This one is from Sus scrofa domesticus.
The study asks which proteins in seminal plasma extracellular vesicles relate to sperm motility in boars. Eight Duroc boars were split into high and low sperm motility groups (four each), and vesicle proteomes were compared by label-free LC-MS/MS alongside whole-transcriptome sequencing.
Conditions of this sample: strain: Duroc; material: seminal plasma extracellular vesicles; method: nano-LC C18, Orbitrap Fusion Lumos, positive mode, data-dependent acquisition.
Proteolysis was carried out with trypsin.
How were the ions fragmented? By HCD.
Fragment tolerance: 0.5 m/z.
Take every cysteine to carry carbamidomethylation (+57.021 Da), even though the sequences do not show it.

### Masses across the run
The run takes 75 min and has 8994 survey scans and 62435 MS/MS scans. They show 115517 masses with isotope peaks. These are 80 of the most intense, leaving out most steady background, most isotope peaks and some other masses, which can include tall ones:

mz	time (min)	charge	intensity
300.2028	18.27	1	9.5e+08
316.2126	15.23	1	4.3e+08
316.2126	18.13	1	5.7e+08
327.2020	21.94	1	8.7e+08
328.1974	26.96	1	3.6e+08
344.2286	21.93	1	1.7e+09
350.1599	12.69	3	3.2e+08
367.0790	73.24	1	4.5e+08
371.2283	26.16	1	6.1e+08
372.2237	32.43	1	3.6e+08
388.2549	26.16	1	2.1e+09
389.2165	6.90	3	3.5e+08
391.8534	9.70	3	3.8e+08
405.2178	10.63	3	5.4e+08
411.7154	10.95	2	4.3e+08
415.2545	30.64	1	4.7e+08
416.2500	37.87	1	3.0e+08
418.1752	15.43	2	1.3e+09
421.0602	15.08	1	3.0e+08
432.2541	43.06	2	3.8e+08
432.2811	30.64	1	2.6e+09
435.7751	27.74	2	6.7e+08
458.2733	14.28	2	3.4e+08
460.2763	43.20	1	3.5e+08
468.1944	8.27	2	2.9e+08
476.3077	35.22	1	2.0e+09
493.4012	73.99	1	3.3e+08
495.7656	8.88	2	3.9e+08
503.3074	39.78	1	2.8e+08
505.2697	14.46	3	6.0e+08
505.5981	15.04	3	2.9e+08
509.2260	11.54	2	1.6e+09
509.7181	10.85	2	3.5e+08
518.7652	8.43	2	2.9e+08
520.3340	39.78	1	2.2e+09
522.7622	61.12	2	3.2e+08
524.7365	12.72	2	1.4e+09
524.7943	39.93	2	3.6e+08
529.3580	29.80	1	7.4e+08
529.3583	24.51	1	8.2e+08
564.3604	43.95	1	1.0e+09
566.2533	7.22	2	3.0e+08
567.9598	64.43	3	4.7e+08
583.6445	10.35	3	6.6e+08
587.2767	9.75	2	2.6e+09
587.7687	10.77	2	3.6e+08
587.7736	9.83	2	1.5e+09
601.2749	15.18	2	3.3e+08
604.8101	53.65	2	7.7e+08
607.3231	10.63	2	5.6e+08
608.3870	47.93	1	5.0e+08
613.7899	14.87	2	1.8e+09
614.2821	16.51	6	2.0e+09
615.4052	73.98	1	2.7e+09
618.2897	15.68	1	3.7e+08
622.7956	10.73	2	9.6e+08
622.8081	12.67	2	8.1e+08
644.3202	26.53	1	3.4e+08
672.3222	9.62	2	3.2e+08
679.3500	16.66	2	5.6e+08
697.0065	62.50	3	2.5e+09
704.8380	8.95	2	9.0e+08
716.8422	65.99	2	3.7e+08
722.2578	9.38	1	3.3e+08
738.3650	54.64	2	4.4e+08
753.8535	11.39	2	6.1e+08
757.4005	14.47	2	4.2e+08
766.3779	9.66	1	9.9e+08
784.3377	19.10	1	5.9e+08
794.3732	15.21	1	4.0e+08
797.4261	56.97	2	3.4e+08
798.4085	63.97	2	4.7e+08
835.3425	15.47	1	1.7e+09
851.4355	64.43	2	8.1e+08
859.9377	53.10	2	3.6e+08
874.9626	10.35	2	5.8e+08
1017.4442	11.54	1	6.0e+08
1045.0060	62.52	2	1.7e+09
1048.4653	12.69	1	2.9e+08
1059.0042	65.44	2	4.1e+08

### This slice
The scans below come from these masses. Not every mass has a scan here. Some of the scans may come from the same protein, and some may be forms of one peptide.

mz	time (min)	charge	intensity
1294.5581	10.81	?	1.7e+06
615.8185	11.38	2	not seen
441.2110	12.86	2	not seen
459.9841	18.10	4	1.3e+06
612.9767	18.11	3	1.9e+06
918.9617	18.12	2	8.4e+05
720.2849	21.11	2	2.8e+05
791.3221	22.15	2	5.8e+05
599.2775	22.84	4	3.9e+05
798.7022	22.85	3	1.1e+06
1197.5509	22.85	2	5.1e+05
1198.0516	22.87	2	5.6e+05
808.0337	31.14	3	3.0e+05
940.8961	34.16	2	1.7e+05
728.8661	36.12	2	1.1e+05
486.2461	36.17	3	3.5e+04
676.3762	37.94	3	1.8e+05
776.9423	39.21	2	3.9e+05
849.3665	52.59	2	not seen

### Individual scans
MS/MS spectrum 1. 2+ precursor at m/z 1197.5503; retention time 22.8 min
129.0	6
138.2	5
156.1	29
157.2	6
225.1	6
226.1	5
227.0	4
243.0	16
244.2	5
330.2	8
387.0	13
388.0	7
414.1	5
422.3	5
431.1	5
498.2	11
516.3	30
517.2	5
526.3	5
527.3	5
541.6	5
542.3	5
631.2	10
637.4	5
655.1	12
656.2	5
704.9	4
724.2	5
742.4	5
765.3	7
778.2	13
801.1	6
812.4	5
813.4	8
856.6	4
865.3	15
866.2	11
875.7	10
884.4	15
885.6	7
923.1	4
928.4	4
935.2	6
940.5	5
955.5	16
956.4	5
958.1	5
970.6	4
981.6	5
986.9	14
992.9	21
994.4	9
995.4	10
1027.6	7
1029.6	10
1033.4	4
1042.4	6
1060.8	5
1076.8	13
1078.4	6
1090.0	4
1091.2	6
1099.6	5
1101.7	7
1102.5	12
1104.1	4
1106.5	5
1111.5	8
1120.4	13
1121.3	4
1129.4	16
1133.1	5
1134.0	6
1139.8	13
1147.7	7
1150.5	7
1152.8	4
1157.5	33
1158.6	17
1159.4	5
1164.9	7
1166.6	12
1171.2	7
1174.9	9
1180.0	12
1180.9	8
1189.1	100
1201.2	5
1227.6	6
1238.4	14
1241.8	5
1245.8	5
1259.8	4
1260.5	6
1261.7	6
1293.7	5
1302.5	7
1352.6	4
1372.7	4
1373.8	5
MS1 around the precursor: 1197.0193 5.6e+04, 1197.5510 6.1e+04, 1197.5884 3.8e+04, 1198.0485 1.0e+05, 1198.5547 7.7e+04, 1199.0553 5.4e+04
Assignment: RQEKISAAASDSGVESFDEGSSH
Confidence in the match: almost certain
From: Epidermal growth factor receptor kinase substrate 8 (EPS8, A0A4X1V8B5)
Assignments: y1 at 156.1, y2 at 243.0, y3 at 330.2, y4 at 387.0, y5 at 516.3, y6 at 631.2, y7 at 778.2, y8 at 865.3, y9 at 994.4, y11 at 1150.5, b3 at 414.1, b4 at 542.3, b6 at 742.4, b7 at 813.4, b8 at 884.4, b9 at 955.5, b11 at 1157.5, y2-18 at 225.1, b5-18 at 637.4, b12-17 at 1227.6, a1 at 129.0, y5+i at 517.2, y8+i at 866.2, b8+i at 885.6, b9+i at 956.4, b11+i at 1158.6

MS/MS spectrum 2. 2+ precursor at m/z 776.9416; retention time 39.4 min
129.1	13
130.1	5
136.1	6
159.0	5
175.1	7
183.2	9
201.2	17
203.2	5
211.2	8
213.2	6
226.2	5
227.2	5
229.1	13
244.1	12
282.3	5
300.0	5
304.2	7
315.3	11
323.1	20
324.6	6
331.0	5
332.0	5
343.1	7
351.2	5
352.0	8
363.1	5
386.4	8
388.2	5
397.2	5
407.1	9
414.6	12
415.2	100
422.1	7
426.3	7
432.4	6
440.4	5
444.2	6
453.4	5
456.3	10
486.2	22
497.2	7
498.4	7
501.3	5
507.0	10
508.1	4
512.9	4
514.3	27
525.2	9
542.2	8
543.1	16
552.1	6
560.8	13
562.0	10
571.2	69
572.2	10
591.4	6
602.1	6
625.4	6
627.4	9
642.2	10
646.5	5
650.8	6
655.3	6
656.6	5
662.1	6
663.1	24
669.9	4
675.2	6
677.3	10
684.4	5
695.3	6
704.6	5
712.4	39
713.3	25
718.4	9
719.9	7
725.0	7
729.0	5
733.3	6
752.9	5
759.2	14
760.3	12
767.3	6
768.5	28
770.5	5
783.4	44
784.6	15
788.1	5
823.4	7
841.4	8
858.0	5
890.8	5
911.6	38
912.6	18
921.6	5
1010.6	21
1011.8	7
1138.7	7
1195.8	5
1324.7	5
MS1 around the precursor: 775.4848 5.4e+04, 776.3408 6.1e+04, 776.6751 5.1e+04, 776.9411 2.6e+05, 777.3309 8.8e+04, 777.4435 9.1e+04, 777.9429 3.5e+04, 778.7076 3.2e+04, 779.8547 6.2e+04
Assignment: EVADQVKAPLVLRD
Confidence in the match: almost certain
From: Parkinson disease protein 7 homolog (PARK7, Q0R678)
Assignments: y6 at 712.4, y7 at 783.4, y8 at 911.6, y8^2 at 456.3, y9 at 1010.6, y10 at 1138.7, y11^2 at 627.4, y12 at 1324.7, y12^2 at 663.1, b2 at 229.1, b4 at 415.2, b5 at 543.1, b6 at 642.2, b7 at 770.5, b8 at 841.4, y10-18^2 at 560.8, b2-18 at 211.2, b4-18 at 397.2, b5-18 at 525.2, b6-17 at 625.4, b8-18 at 823.4, a2 at 201.2, y7+i at 784.6, y8+i at 912.6, y9+i at 1011.8

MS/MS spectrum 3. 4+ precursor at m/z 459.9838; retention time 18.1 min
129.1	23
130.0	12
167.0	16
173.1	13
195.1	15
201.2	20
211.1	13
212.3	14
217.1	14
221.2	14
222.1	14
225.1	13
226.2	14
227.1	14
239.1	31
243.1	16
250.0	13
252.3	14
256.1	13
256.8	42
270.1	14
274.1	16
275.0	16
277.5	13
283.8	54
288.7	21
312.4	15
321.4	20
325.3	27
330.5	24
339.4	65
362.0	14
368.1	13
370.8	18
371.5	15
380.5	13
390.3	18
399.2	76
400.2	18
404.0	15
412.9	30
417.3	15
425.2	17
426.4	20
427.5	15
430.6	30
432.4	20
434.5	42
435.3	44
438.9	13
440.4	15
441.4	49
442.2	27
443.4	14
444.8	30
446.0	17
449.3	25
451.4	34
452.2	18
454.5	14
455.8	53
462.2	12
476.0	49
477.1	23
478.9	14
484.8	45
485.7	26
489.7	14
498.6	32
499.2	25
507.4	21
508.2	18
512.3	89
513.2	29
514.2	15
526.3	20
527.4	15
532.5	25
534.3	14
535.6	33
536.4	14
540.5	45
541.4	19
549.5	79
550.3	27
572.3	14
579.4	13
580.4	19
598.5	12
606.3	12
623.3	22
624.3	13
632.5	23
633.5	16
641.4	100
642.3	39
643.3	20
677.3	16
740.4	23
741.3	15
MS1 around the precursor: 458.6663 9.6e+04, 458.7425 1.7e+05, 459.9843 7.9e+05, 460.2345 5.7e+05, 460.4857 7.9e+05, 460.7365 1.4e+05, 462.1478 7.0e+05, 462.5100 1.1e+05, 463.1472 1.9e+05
Assignment: THRGPQFGSEVELRHS
Confidence in the match: almost certain
From: Angiotensin-converting enzyme (ACE, F1RRW5)
Assignments: y2 at 243.1, y3 at 399.2, y4 at 512.3, y4^2 at 256.8, y5 at 641.4, y6 at 740.4, y8^2 at 478.9, y9^2 at 507.4, b2 at 239.1, b6 at 677.3, b6^2 at 339.4, b8^2 at 441.4, b9^2 at 484.8, b10^2 at 549.5, y2-18 at 225.1, a2 at 211.1, y7^2 or b4-17 at 435.3, prec-18^4 at 455.8, y3+i at 400.2, y4+i at 513.2, y5+i at 642.3

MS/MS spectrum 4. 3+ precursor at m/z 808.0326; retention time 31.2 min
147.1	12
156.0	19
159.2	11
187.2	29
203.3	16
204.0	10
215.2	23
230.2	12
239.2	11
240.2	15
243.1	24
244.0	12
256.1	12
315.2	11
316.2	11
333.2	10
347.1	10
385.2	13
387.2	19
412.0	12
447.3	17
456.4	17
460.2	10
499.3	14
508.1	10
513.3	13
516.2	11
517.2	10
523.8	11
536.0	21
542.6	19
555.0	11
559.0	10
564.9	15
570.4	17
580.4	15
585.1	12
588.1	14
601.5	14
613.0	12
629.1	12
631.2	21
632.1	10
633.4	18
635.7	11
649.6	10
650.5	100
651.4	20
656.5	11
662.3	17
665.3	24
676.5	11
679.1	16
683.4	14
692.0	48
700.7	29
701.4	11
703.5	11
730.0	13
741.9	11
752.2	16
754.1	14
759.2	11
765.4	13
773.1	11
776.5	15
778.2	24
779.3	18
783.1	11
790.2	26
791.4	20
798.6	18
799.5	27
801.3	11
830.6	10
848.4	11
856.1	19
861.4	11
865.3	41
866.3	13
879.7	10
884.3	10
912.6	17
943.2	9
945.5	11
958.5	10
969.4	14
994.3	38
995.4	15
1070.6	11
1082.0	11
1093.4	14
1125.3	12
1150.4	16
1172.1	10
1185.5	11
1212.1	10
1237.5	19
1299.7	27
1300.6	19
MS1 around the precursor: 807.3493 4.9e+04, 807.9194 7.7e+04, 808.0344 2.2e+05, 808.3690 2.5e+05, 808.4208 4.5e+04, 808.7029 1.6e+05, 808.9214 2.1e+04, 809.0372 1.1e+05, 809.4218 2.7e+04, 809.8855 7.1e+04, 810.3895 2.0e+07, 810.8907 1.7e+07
Compared with scan 1, the neutral mass is about 27.99 Da heavier. Shared peaks include scan 1's y2, y4, y5, y6, y7, y8, y9 and y11. Shifted by that mass: that scan's b4 to 570.4, b11 to 1185.5.
Assignment: RQEK(fo)ISAAASDSGVESFDEGSSH
Confidence in the match: more likely than not
Not ruled out: (fo)-RQEKISAAASDSGVESFDEGSSH [less likely]
Positional isomers that this scan does not fully resolve.
From: Epidermal growth factor receptor kinase substrate 8 (EPS8, A0A4X1V8B5)
Assignments for the leading candidate: y1 at 156.0, y2 at 243.1, y4 at 387.2, y5 at 516.2, y6 at 631.2, y7 at 778.2, y8 at 865.3, y9 at 994.3, y10 at 1093.4, y11 at 1150.4, y12 at 1237.5, b4 at 570.4, b5 at 683.4, b11 at 1185.5, b13^2 or b5-18 at 665.3, y6+i at 632.1, y8+i at 866.3, y9+i at 995.4

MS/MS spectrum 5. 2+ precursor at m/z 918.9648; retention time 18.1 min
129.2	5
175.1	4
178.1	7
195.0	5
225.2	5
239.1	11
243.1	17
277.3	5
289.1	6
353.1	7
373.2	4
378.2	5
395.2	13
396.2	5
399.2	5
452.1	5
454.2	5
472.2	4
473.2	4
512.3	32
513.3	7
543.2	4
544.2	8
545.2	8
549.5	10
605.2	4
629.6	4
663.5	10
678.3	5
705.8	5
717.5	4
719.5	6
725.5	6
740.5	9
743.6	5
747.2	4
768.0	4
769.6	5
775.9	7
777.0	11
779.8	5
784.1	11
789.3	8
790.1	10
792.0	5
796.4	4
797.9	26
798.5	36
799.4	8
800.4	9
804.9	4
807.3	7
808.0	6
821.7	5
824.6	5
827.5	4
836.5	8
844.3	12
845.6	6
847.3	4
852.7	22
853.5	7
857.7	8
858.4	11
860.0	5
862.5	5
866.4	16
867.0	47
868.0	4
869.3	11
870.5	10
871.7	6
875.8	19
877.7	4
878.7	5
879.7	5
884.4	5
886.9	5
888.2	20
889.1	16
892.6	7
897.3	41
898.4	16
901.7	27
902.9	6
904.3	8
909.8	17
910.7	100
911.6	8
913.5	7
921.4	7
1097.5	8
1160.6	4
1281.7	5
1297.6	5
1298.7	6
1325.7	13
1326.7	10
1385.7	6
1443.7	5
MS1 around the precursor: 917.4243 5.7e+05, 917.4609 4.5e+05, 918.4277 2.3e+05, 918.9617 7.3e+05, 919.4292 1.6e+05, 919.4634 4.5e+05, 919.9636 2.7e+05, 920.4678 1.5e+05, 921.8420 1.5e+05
The same neutral mass as scan 3, in a different charge state and at about the same time. Shared peaks include scan 3's b2, y2, y3, y4 and y6.
Assignment: THRGPQFGSEVELRHS
Confidence in the match: almost certain
From: Angiotensin-converting enzyme (ACE, F1RRW5)
Assignments: y2 at 243.1, y3 at 399.2, y4 at 512.3, y6 at 740.5, y10 at 1160.6, y12 at 1385.7, b2 at 239.1, b3 at 395.2, b10 at 1097.5, b12 at 1325.7, b12^2 at 663.5, b14^2 at 797.9, b15^2 at 866.4, y2-18 at 225.2, b3-17 at 378.2, a7 at 796.4, a12 at 1297.6, b10^2 or b5 at 549.5, prec-18^2 at 909.8, b3+i at 396.2, y4+i at 513.3, b12+i at 1326.7

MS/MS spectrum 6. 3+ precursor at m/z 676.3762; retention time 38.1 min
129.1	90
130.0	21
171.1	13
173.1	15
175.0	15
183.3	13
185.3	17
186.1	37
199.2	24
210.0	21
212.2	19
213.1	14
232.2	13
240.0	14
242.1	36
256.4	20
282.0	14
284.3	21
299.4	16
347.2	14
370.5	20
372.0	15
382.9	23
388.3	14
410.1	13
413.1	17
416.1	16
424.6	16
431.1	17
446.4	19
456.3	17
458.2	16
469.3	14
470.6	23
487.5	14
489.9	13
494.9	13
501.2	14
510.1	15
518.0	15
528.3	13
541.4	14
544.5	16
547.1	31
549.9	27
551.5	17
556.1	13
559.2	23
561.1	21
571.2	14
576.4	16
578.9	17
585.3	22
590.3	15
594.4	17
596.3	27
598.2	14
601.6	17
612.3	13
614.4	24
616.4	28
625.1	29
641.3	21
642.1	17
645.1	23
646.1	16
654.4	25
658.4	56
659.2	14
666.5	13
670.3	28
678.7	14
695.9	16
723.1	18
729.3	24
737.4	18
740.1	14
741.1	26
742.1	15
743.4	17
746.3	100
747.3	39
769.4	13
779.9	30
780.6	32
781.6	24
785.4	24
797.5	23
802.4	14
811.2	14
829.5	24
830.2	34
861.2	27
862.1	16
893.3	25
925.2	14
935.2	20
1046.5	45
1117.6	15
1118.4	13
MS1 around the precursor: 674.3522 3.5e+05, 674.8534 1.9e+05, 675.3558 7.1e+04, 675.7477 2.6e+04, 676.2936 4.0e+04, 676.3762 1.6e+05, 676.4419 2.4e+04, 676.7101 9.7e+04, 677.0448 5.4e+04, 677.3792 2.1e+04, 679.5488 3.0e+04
Assignment: AGIKVTVAGLAGKDPVQCSR
Confidence in the match: almost certain
From: Parkinson disease protein 7 homolog (PARK7, Q0R678)
Assignments: y1 at 175.0, y6 at 746.3, y7 at 861.2, y9 at 1046.5, y10 at 1117.6, y10^2 at 559.2, y15^2 at 779.9, y16^2 at 829.5, b2 at 129.1, b3 at 242.1, b4^2 at 186.1, b5 at 469.3, b9 at 797.5, y14^2 or y6-17 at 729.3, y6+i at 747.3, y7+i at 862.1

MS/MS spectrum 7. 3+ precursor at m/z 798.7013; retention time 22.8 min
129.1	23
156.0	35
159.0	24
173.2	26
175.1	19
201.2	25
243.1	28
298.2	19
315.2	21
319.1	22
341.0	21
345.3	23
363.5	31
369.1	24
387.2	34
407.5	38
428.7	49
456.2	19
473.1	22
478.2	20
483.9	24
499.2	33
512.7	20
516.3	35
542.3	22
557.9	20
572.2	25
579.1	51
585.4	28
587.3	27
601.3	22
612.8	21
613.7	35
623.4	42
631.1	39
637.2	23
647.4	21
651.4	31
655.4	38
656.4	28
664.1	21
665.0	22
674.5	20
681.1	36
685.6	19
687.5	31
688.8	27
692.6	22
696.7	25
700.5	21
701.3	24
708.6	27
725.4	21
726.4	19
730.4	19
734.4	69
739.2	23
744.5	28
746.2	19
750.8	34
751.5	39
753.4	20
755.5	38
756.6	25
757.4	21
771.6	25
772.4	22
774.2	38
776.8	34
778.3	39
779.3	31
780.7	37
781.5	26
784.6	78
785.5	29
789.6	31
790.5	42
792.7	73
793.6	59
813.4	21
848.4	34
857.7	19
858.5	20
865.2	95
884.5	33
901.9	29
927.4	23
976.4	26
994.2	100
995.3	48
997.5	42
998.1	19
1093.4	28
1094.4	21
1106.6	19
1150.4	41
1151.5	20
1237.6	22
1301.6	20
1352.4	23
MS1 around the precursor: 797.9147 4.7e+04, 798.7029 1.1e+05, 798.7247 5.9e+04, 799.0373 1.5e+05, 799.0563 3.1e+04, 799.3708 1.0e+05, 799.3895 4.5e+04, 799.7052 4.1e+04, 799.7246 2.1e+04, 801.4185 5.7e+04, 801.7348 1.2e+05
Same neutral mass as scan 1, at another charge and at about the same time. Recurring here: that scan's y2, y4, y5, y6, y7, y8, y9 and y11.
Assignment: RQEKISAAASDSGVESFDEGSSH
Confidence in the match: almost certain
From: Epidermal growth factor receptor kinase substrate 8 (EPS8, A0A4X1V8B5)
Assignments: y1 at 156.0, y2 at 243.1, y4 at 387.2, y5 at 516.3, y6 at 631.1, y7 at 778.3, y8 at 865.2, y9 at 994.2, y10 at 1093.4, y11 at 1150.4, y12 at 1237.6, y13 at 1352.4, y15^2 at 755.5, b4 at 542.3, b5 at 655.4, b7 at 813.4, b7^2 at 407.5, b8 at 884.5, b9^2 at 478.2, b11^2 at 579.1, b13 at 1301.6, b13^2 at 651.4, b14^2 at 701.3, y4-18 at 369.1, y9-18 at 976.4, b5-18 at 637.2, b6-17 at 725.4, a1 at 129.1, prec-18^3 at 792.7, y9+i at 995.3, y10+i at 1094.4, y11+i at 1151.5

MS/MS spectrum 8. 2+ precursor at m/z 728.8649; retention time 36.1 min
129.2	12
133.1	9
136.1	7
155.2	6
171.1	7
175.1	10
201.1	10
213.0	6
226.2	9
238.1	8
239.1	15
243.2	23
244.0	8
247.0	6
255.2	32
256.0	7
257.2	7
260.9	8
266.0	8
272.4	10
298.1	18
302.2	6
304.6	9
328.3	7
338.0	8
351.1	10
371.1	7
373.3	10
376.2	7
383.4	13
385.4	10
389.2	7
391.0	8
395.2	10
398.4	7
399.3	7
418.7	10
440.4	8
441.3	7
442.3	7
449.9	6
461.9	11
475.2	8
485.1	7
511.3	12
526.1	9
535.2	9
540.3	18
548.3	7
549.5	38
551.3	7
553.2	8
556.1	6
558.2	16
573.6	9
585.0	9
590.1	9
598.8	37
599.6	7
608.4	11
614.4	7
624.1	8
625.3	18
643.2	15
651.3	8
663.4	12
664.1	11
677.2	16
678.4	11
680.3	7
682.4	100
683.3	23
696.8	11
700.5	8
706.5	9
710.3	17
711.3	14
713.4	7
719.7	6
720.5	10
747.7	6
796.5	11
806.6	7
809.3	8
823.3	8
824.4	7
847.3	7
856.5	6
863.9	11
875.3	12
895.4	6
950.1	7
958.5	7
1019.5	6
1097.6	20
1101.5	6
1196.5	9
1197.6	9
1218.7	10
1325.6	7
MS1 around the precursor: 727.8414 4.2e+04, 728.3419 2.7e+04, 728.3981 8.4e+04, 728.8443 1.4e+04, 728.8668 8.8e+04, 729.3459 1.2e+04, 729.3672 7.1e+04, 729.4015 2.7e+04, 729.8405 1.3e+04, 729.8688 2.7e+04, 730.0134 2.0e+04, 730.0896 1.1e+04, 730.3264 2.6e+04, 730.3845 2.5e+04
Against scan 5, this peptide measures about 380.20 Da lighter. Recurring here: that scan's b2, b3, b10 and b12.
Assignment: THRGPQFGSEVEL
Confidence in the match: almost certain
From: Angiotensin-converting enzyme (ACE, F1RRW5)
Assignments: y11 at 1218.7, b2 at 239.1, b3 at 395.2, b6 at 677.2, b10 at 1097.6, b11 at 1196.5, b11^2 at 598.8, b12 at 1325.6, y2-18 at 243.2, y5-18 at 558.2, b7-18 at 806.6, b5 or b10^2 at 549.5

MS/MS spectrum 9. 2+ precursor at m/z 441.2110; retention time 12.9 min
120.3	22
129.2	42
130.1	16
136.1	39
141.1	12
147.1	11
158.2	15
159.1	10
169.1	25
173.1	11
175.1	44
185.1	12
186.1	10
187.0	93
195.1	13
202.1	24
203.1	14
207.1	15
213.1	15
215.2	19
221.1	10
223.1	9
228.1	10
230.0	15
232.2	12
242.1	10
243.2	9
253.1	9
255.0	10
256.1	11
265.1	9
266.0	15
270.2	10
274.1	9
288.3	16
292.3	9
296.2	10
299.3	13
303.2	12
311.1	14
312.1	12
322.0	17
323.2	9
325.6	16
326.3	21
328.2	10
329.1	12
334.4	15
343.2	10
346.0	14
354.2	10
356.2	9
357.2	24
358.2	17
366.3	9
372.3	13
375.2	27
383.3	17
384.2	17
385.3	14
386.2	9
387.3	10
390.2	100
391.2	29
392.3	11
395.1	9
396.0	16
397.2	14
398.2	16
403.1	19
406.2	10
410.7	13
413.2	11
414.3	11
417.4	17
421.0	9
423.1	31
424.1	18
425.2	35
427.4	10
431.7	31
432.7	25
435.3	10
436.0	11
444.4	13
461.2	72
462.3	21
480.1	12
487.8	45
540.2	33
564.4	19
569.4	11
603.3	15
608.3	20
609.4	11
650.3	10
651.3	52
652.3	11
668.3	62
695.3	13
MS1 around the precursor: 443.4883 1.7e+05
Assignment: EGSFAGTGR
Confidence in the match: almost certain
From: Angiotensin-converting enzyme (ACE, F1RRW5)
Assignments: y1 at 175.1, y2 at 232.2, y4 at 390.2, y5 at 461.2, y6 at 608.3, b2 at 187.0, b3 at 274.1, b7 at 650.3, y2-17 at 215.2, b2-18 at 169.1, b3-18 at 256.1, b4-18 at 403.1, prec-18^2 at 431.7, y4+i at 391.2, y5+i at 462.3

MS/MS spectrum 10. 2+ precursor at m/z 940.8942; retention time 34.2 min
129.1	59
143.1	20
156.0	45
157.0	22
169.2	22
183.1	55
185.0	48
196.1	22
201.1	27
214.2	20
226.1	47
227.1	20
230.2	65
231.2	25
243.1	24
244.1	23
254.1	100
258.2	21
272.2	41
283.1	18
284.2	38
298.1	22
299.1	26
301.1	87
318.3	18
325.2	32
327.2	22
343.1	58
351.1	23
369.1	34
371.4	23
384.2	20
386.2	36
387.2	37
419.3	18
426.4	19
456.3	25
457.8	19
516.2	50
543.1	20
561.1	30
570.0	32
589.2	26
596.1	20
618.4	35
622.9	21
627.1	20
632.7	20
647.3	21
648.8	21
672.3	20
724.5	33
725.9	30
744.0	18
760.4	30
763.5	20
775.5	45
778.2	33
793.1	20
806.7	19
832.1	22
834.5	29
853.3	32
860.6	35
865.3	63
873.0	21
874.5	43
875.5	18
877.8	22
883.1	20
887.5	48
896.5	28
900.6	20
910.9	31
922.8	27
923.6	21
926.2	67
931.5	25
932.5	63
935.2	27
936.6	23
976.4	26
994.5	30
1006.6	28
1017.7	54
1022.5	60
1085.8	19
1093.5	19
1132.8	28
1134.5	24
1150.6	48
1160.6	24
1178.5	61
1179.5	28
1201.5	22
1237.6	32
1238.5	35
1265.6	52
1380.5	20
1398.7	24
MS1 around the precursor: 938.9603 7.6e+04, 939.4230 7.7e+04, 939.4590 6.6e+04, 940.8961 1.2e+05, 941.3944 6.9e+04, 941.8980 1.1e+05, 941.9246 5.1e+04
Compared with scan 7, the neutral mass is about 513.31 Da lighter. Recurring here: that scan's y2, y4, y5, y7, y8, y9, y10 and y11.
Assignment: ISAAASDS(fo)GVESFDEGSSH
Confidence in the match: more likely than not
Not ruled out: ISAAAS(fo)DSGVESFDEGSSH [less likely]
Positional isomers that this scan does not fully resolve.
From: Epidermal growth factor receptor kinase substrate 8 (EPS8, A0A4X1V8B5), if the peptide is right
Assignments for the leading candidate: y1 at 156.0, y2 at 243.1, y4 at 387.2, y5 at 516.2, y7 at 778.2, y8 at 865.3, y9 at 994.5, y10 at 1093.5, y11 at 1150.6, y12 at 1265.6, y13 at 1380.5, b2 at 201.1, b3 at 272.2, b4 at 343.1, b10 at 887.5, y9-18 at 976.4, b2-18 at 183.1, b3-18 at 254.1, b4-18 at 325.2

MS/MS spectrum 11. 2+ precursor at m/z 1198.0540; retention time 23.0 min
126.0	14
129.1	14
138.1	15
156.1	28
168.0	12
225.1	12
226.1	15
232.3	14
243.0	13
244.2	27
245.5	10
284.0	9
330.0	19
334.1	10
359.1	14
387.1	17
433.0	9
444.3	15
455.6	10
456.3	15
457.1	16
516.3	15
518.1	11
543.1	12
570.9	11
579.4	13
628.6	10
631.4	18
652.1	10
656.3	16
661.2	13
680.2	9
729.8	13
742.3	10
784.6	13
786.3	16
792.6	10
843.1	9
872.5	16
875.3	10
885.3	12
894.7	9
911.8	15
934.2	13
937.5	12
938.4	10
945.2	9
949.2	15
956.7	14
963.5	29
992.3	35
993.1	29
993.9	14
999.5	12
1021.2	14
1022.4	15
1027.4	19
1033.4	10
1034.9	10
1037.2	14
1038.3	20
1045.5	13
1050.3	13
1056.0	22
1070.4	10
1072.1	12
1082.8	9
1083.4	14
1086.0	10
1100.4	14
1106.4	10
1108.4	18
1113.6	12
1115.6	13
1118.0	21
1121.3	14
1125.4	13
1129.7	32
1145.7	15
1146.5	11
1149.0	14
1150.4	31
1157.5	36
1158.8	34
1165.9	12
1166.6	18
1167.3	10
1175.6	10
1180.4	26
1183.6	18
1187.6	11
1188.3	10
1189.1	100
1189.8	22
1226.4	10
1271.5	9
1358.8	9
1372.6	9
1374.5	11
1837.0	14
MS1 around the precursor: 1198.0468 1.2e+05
Assignment: RQEKISAAASDSGVESFDEGSSH via the M+1 peak
Confidence in the match: highly likely
Not ruled out: RQ(deam)EKISAAASDSGVESFDEGSSH [less likely]
A deamidated peptide is hard to tell from a heavier isotope of the unmodified one.
From: Epidermal growth factor receptor kinase substrate 8 (EPS8, A0A4X1V8B5)
Assignments for the leading candidate: y1 at 156.1, y2 at 243.0, y3 at 330.0, y4 at 387.1, y5 at 516.3, y11 at 1150.4, b6 at 742.3, b11 at 1157.5, b9-18 at 937.5, a1 at 129.1

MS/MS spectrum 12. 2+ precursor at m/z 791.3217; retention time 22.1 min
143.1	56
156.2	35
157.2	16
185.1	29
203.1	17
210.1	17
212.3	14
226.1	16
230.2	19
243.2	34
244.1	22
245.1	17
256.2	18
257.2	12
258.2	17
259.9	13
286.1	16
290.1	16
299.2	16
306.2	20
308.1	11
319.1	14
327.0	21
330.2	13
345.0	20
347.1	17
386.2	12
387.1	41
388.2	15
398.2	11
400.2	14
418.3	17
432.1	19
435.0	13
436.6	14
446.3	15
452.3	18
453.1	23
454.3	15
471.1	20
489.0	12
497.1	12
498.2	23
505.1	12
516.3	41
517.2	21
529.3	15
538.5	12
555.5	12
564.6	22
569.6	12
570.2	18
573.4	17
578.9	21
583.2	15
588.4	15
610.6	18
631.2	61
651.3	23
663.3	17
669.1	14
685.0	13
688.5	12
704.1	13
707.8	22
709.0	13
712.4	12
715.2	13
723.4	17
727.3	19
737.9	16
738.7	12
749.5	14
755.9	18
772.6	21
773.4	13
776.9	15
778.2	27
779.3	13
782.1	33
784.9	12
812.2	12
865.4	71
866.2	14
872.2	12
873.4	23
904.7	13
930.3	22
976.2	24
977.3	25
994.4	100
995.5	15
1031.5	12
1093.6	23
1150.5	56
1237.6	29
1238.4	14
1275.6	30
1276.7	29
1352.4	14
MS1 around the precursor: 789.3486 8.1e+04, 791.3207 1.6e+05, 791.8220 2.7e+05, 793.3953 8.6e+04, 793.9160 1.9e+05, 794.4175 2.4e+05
Compared with scan 7, this peptide measures about 812.45 Da lighter. The peaks in common include that scan's y7, y8, y9, y10, y11, y12, y13 and y15^2.
Assignment: AASDSGVESFDEGSSH
Confidence in the match: almost certain
From: Epidermal growth factor receptor kinase substrate 8 (EPS8, A0A4X1V8B5)
Assignments: y1 at 156.2, y2 at 243.2, y3 at 330.2, y4 at 387.1, y5 at 516.3, y6 at 631.2, y7 at 778.2, y8 at 865.4, y9 at 994.4, y10 at 1093.6, y11 at 1150.5, y12 at 1237.6, y13 at 1352.4, y15^2 at 755.9, b2 at 143.1, b3 at 230.2, b4 at 345.0, b5 at 432.1, b7 at 588.4, b3-18 at 212.3, b4-18 at 327.0, b7-18 at 570.2, prec-18^2 at 782.1, y4+i at 388.2, y7+i at 779.3, y8+i at 866.2, y9+i at 995.5, y12+i at 1238.4

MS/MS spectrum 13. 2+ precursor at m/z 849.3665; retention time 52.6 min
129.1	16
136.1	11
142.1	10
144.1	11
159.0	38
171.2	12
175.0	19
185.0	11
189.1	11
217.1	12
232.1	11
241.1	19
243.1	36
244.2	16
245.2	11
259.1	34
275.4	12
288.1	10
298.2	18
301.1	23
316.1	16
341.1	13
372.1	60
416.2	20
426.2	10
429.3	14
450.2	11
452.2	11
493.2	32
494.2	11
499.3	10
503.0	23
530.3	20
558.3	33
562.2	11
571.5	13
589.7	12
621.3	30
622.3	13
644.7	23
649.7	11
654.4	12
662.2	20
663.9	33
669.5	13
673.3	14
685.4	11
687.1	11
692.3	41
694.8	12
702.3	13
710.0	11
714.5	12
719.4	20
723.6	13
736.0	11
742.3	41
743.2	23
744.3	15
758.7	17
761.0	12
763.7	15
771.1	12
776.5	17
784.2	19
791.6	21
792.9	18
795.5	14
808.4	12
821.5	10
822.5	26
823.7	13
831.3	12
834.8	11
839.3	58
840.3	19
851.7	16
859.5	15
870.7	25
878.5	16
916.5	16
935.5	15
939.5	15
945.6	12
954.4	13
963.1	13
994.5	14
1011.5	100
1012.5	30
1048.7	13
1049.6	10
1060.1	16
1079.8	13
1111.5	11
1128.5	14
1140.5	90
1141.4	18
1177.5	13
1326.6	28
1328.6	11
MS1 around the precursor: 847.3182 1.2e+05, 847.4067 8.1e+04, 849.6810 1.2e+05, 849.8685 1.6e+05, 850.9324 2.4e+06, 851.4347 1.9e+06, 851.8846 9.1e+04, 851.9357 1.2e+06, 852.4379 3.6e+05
Assignment: (ac)-AEEWEGDFAKSCAR
Confidence in the match: almost certain
From: Adenosine 5'-monophosphoramidase HINT3 (HINT3, A0A8D0JUM2)
Assignments: y1 at 175.0, y4 at 493.2, y5 at 621.3, y6 at 692.3, y7 at 839.3, y8 at 954.4, y9 at 1011.5, y10 at 1140.5, y11 at 1326.6, y11^2 at 663.9, y13^2 at 792.9, b2 at 243.1, b3 at 372.1, b4 at 558.3, b5 at 687.1, b6 at 744.3, y9-17 at 994.5, a4 at 530.3, imm. W at 159.0, y4+i at 494.2, y5+i at 622.3, y9+i at 1012.5, y10+i at 1141.4

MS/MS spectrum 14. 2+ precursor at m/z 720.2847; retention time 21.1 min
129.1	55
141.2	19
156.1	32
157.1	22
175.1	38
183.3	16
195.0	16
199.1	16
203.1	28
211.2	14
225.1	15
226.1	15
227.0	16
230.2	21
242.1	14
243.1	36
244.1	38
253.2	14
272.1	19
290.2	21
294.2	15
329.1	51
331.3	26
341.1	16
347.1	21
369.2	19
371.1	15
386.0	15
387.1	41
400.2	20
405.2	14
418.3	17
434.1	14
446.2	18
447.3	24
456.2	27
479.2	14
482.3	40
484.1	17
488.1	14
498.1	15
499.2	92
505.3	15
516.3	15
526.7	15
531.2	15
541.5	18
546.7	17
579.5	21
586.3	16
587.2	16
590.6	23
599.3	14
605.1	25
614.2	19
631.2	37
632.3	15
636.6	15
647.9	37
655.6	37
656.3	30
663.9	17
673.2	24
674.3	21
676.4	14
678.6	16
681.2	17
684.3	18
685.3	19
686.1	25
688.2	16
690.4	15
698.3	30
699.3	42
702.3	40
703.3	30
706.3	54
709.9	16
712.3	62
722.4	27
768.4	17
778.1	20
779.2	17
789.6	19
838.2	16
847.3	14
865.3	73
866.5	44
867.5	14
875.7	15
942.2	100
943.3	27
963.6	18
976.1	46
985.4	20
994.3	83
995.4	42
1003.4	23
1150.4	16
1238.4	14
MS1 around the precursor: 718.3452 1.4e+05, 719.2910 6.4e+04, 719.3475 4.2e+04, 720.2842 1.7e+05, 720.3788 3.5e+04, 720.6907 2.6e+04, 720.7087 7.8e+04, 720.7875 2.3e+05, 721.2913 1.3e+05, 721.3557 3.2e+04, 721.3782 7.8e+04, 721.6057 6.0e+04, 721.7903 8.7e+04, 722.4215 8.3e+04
Against scan 12, this peptide measures about 142.07 Da lighter. Shared peaks include scan 12's y1, y2, y4, y5, y6, y8, y9 and y11. Moved by the same mass: scan 12's b4 to 203.1 (b2 here), b5 to 290.2 (b3 here), b7 to 446.2 (b5 here).
Assignment: SDSGVESFDEGSSH
Confidence in the match: almost certain
From: Epidermal growth factor receptor kinase substrate 8 (EPS8, A0A4X1V8B5)
Assignments: y1 at 156.1, y2 at 243.1, y4 at 387.1, y5 at 516.3, y6 at 631.2, y8 at 865.3, y9 at 994.3, y11 at 1150.4, b2 at 203.1, b3 at 290.2, b4 at 347.1, b5 at 446.2, y8-18 at 847.3, b3-18 at 272.1, b4-18 at 329.1, a2 at 175.1, a5 at 418.3, y5-18 or y9^2 at 498.1, y6+i at 632.3, y8+i at 866.5, y9+i at 995.4

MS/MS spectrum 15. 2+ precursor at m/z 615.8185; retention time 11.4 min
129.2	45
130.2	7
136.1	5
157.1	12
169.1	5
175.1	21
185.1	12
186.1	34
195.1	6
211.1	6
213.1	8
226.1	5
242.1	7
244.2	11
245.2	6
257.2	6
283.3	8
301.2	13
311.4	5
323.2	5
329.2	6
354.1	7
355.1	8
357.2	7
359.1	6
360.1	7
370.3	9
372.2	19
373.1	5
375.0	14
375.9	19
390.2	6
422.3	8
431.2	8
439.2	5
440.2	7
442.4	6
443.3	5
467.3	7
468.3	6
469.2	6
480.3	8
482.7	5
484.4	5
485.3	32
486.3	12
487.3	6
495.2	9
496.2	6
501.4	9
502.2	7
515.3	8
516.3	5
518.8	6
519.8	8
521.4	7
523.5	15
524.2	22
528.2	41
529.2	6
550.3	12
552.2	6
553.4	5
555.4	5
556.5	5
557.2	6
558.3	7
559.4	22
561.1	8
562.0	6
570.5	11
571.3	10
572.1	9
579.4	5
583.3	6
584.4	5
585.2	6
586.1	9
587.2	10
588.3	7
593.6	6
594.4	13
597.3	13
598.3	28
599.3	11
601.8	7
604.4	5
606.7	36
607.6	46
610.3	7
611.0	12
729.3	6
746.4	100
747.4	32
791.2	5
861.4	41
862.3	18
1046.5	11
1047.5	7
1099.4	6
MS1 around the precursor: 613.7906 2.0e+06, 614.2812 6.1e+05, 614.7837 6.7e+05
Compared with scan 6, this peptide measures about 796.48 Da lighter. Recurring here: that scan's y1, y6, y7, y9 and y10^2. Shifted by that mass, divided by the ion's charge: that scan's y16^2 to 431.2 (y7^2 here).
Assignment: LAGKDPVQCSR
Confidence in the match: almost certain
From: Parkinson disease protein 7 homolog (PARK7, Q0R678)
Assignments: y1 at 175.1, y3 at 422.3, y4 at 550.3, y6 at 746.4, y7 at 861.4, y7^2 at 431.2, y8^2 at 495.2, y9 at 1046.5, y10^2 at 559.4, b2 at 185.1, b3 at 242.1, b4 at 370.3, b5 at 485.3, y2-18 at 244.2, y6-17 at 729.3, y10-18 at 1099.4, b5-18 at 467.3, a2 or y1-18 at 157.1, prec-18^2 at 606.7, b5+i at 486.3, y6+i at 747.4, y7+i at 862.3, y9+i at 1047.5

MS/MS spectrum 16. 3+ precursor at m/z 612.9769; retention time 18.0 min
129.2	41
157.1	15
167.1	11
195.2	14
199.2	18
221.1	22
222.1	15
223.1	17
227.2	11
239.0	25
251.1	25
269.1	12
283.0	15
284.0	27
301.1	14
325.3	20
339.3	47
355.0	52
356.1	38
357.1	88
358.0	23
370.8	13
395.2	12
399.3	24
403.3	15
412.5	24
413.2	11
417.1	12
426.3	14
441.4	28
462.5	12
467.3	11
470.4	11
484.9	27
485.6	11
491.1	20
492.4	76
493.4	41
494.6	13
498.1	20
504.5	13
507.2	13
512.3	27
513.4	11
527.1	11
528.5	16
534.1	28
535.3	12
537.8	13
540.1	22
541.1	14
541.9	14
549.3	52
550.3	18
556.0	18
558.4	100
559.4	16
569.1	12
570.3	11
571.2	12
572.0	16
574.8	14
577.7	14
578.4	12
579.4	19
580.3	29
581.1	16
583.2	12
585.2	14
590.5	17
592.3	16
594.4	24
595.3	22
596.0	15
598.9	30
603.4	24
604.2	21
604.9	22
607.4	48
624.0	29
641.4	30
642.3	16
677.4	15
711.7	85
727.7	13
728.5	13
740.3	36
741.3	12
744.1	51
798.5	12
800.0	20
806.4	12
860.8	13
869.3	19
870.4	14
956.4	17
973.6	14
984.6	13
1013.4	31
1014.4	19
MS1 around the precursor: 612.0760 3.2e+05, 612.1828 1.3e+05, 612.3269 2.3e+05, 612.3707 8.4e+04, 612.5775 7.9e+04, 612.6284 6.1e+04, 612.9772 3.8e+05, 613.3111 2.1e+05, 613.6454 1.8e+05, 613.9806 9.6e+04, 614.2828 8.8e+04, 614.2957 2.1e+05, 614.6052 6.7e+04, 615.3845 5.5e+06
The same neutral mass as scan 3, in a different charge state and at about the same time. The peaks in common include scan 3's b6^2, b8^2, b9^2, y3, y4, y5, y6 and y9^2.
Assignment: THRGPQFGSEVELRHS
Confidence in the match: almost certain
From: Angiotensin-converting enzyme (ACE, F1RRW5)
Assignments: y3 at 399.3, y4 at 512.3, y5 at 641.4, y6 at 740.3, y8 at 956.4, y9 at 1013.4, y9^2 at 507.2, y14^2 at 800.0, b2 at 239.0, b3 at 395.2, b6 at 677.4, b6^2 at 339.3, b8^2 at 441.4, b9^2 at 484.9, b11^2 at 598.9, b2-18 at 221.1, b7-18 at 806.4, b5 or b10^2 at 549.3, y4+i at 513.4, y5+i at 642.3, y6+i at 741.3, y9+i at 1014.4

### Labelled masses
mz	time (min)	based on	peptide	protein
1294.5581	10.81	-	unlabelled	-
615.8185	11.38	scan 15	LAGKDPVQCSR	PARK7
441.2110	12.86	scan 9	EGSFAGTGR	ACE
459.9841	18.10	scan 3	THRGPQFGSEVELRHS	ACE
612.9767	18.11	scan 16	THRGPQFGSEVELRHS	ACE
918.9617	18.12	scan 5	THRGPQFGSEVELRHS	ACE
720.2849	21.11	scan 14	SDSGVESFDEGSSH	EPS8
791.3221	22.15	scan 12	AASDSGVESFDEGSSH	EPS8
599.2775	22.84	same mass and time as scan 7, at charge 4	RQEKISAAASDSGVESFDEGSSH	EPS8
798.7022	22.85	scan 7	RQEKISAAASDSGVESFDEGSSH	EPS8
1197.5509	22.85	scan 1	RQEKISAAASDSGVESFDEGSSH	EPS8
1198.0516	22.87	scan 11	RQEKISAAASDSGVESFDEGSSH via the M+1 peak	EPS8
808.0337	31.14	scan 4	RQEK(fo)ISAAASDSGVESFDEGSSH (site uncertain)	EPS8
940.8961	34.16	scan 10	ISAAASDS(fo)GVESFDEGSSH (uncertain)	EPS8, if the peptide is right
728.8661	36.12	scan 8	THRGPQFGSEVEL	ACE
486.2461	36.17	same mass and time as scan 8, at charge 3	THRGPQFGSEVEL	ACE
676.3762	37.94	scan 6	AGIKVTVAGLAGKDPVQCSR	PARK7
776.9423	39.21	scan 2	EVADQVKAPLVLRD	PARK7
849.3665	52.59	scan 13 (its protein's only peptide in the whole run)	(ac)-AEEWEGDFAKSCAR	HINT3 (rests on one peptide)

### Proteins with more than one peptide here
- Scans 1, 4, 7, 11, 12 and 14: 3 peptides of Epidermal growth factor receptor kinase substrate 8 (EPS8, A0A4X1V8B5). These scans cover residues 813-835 of its 835 residues. Scan 10 may belong here too.
- Scans 2, 6 and 15: 3 peptides of Parkinson disease protein 7 homolog (PARK7, Q0R678). These scans cover residues 29-48 and 176-189 of its 189 residues.
- Scans 3, 5, 8, 9 and 16: 3 peptides of Angiotensin-converting enzyme (ACE, F1RRW5). These scans cover residues 1237-1245 and 1294-1309 of its 1309 residues.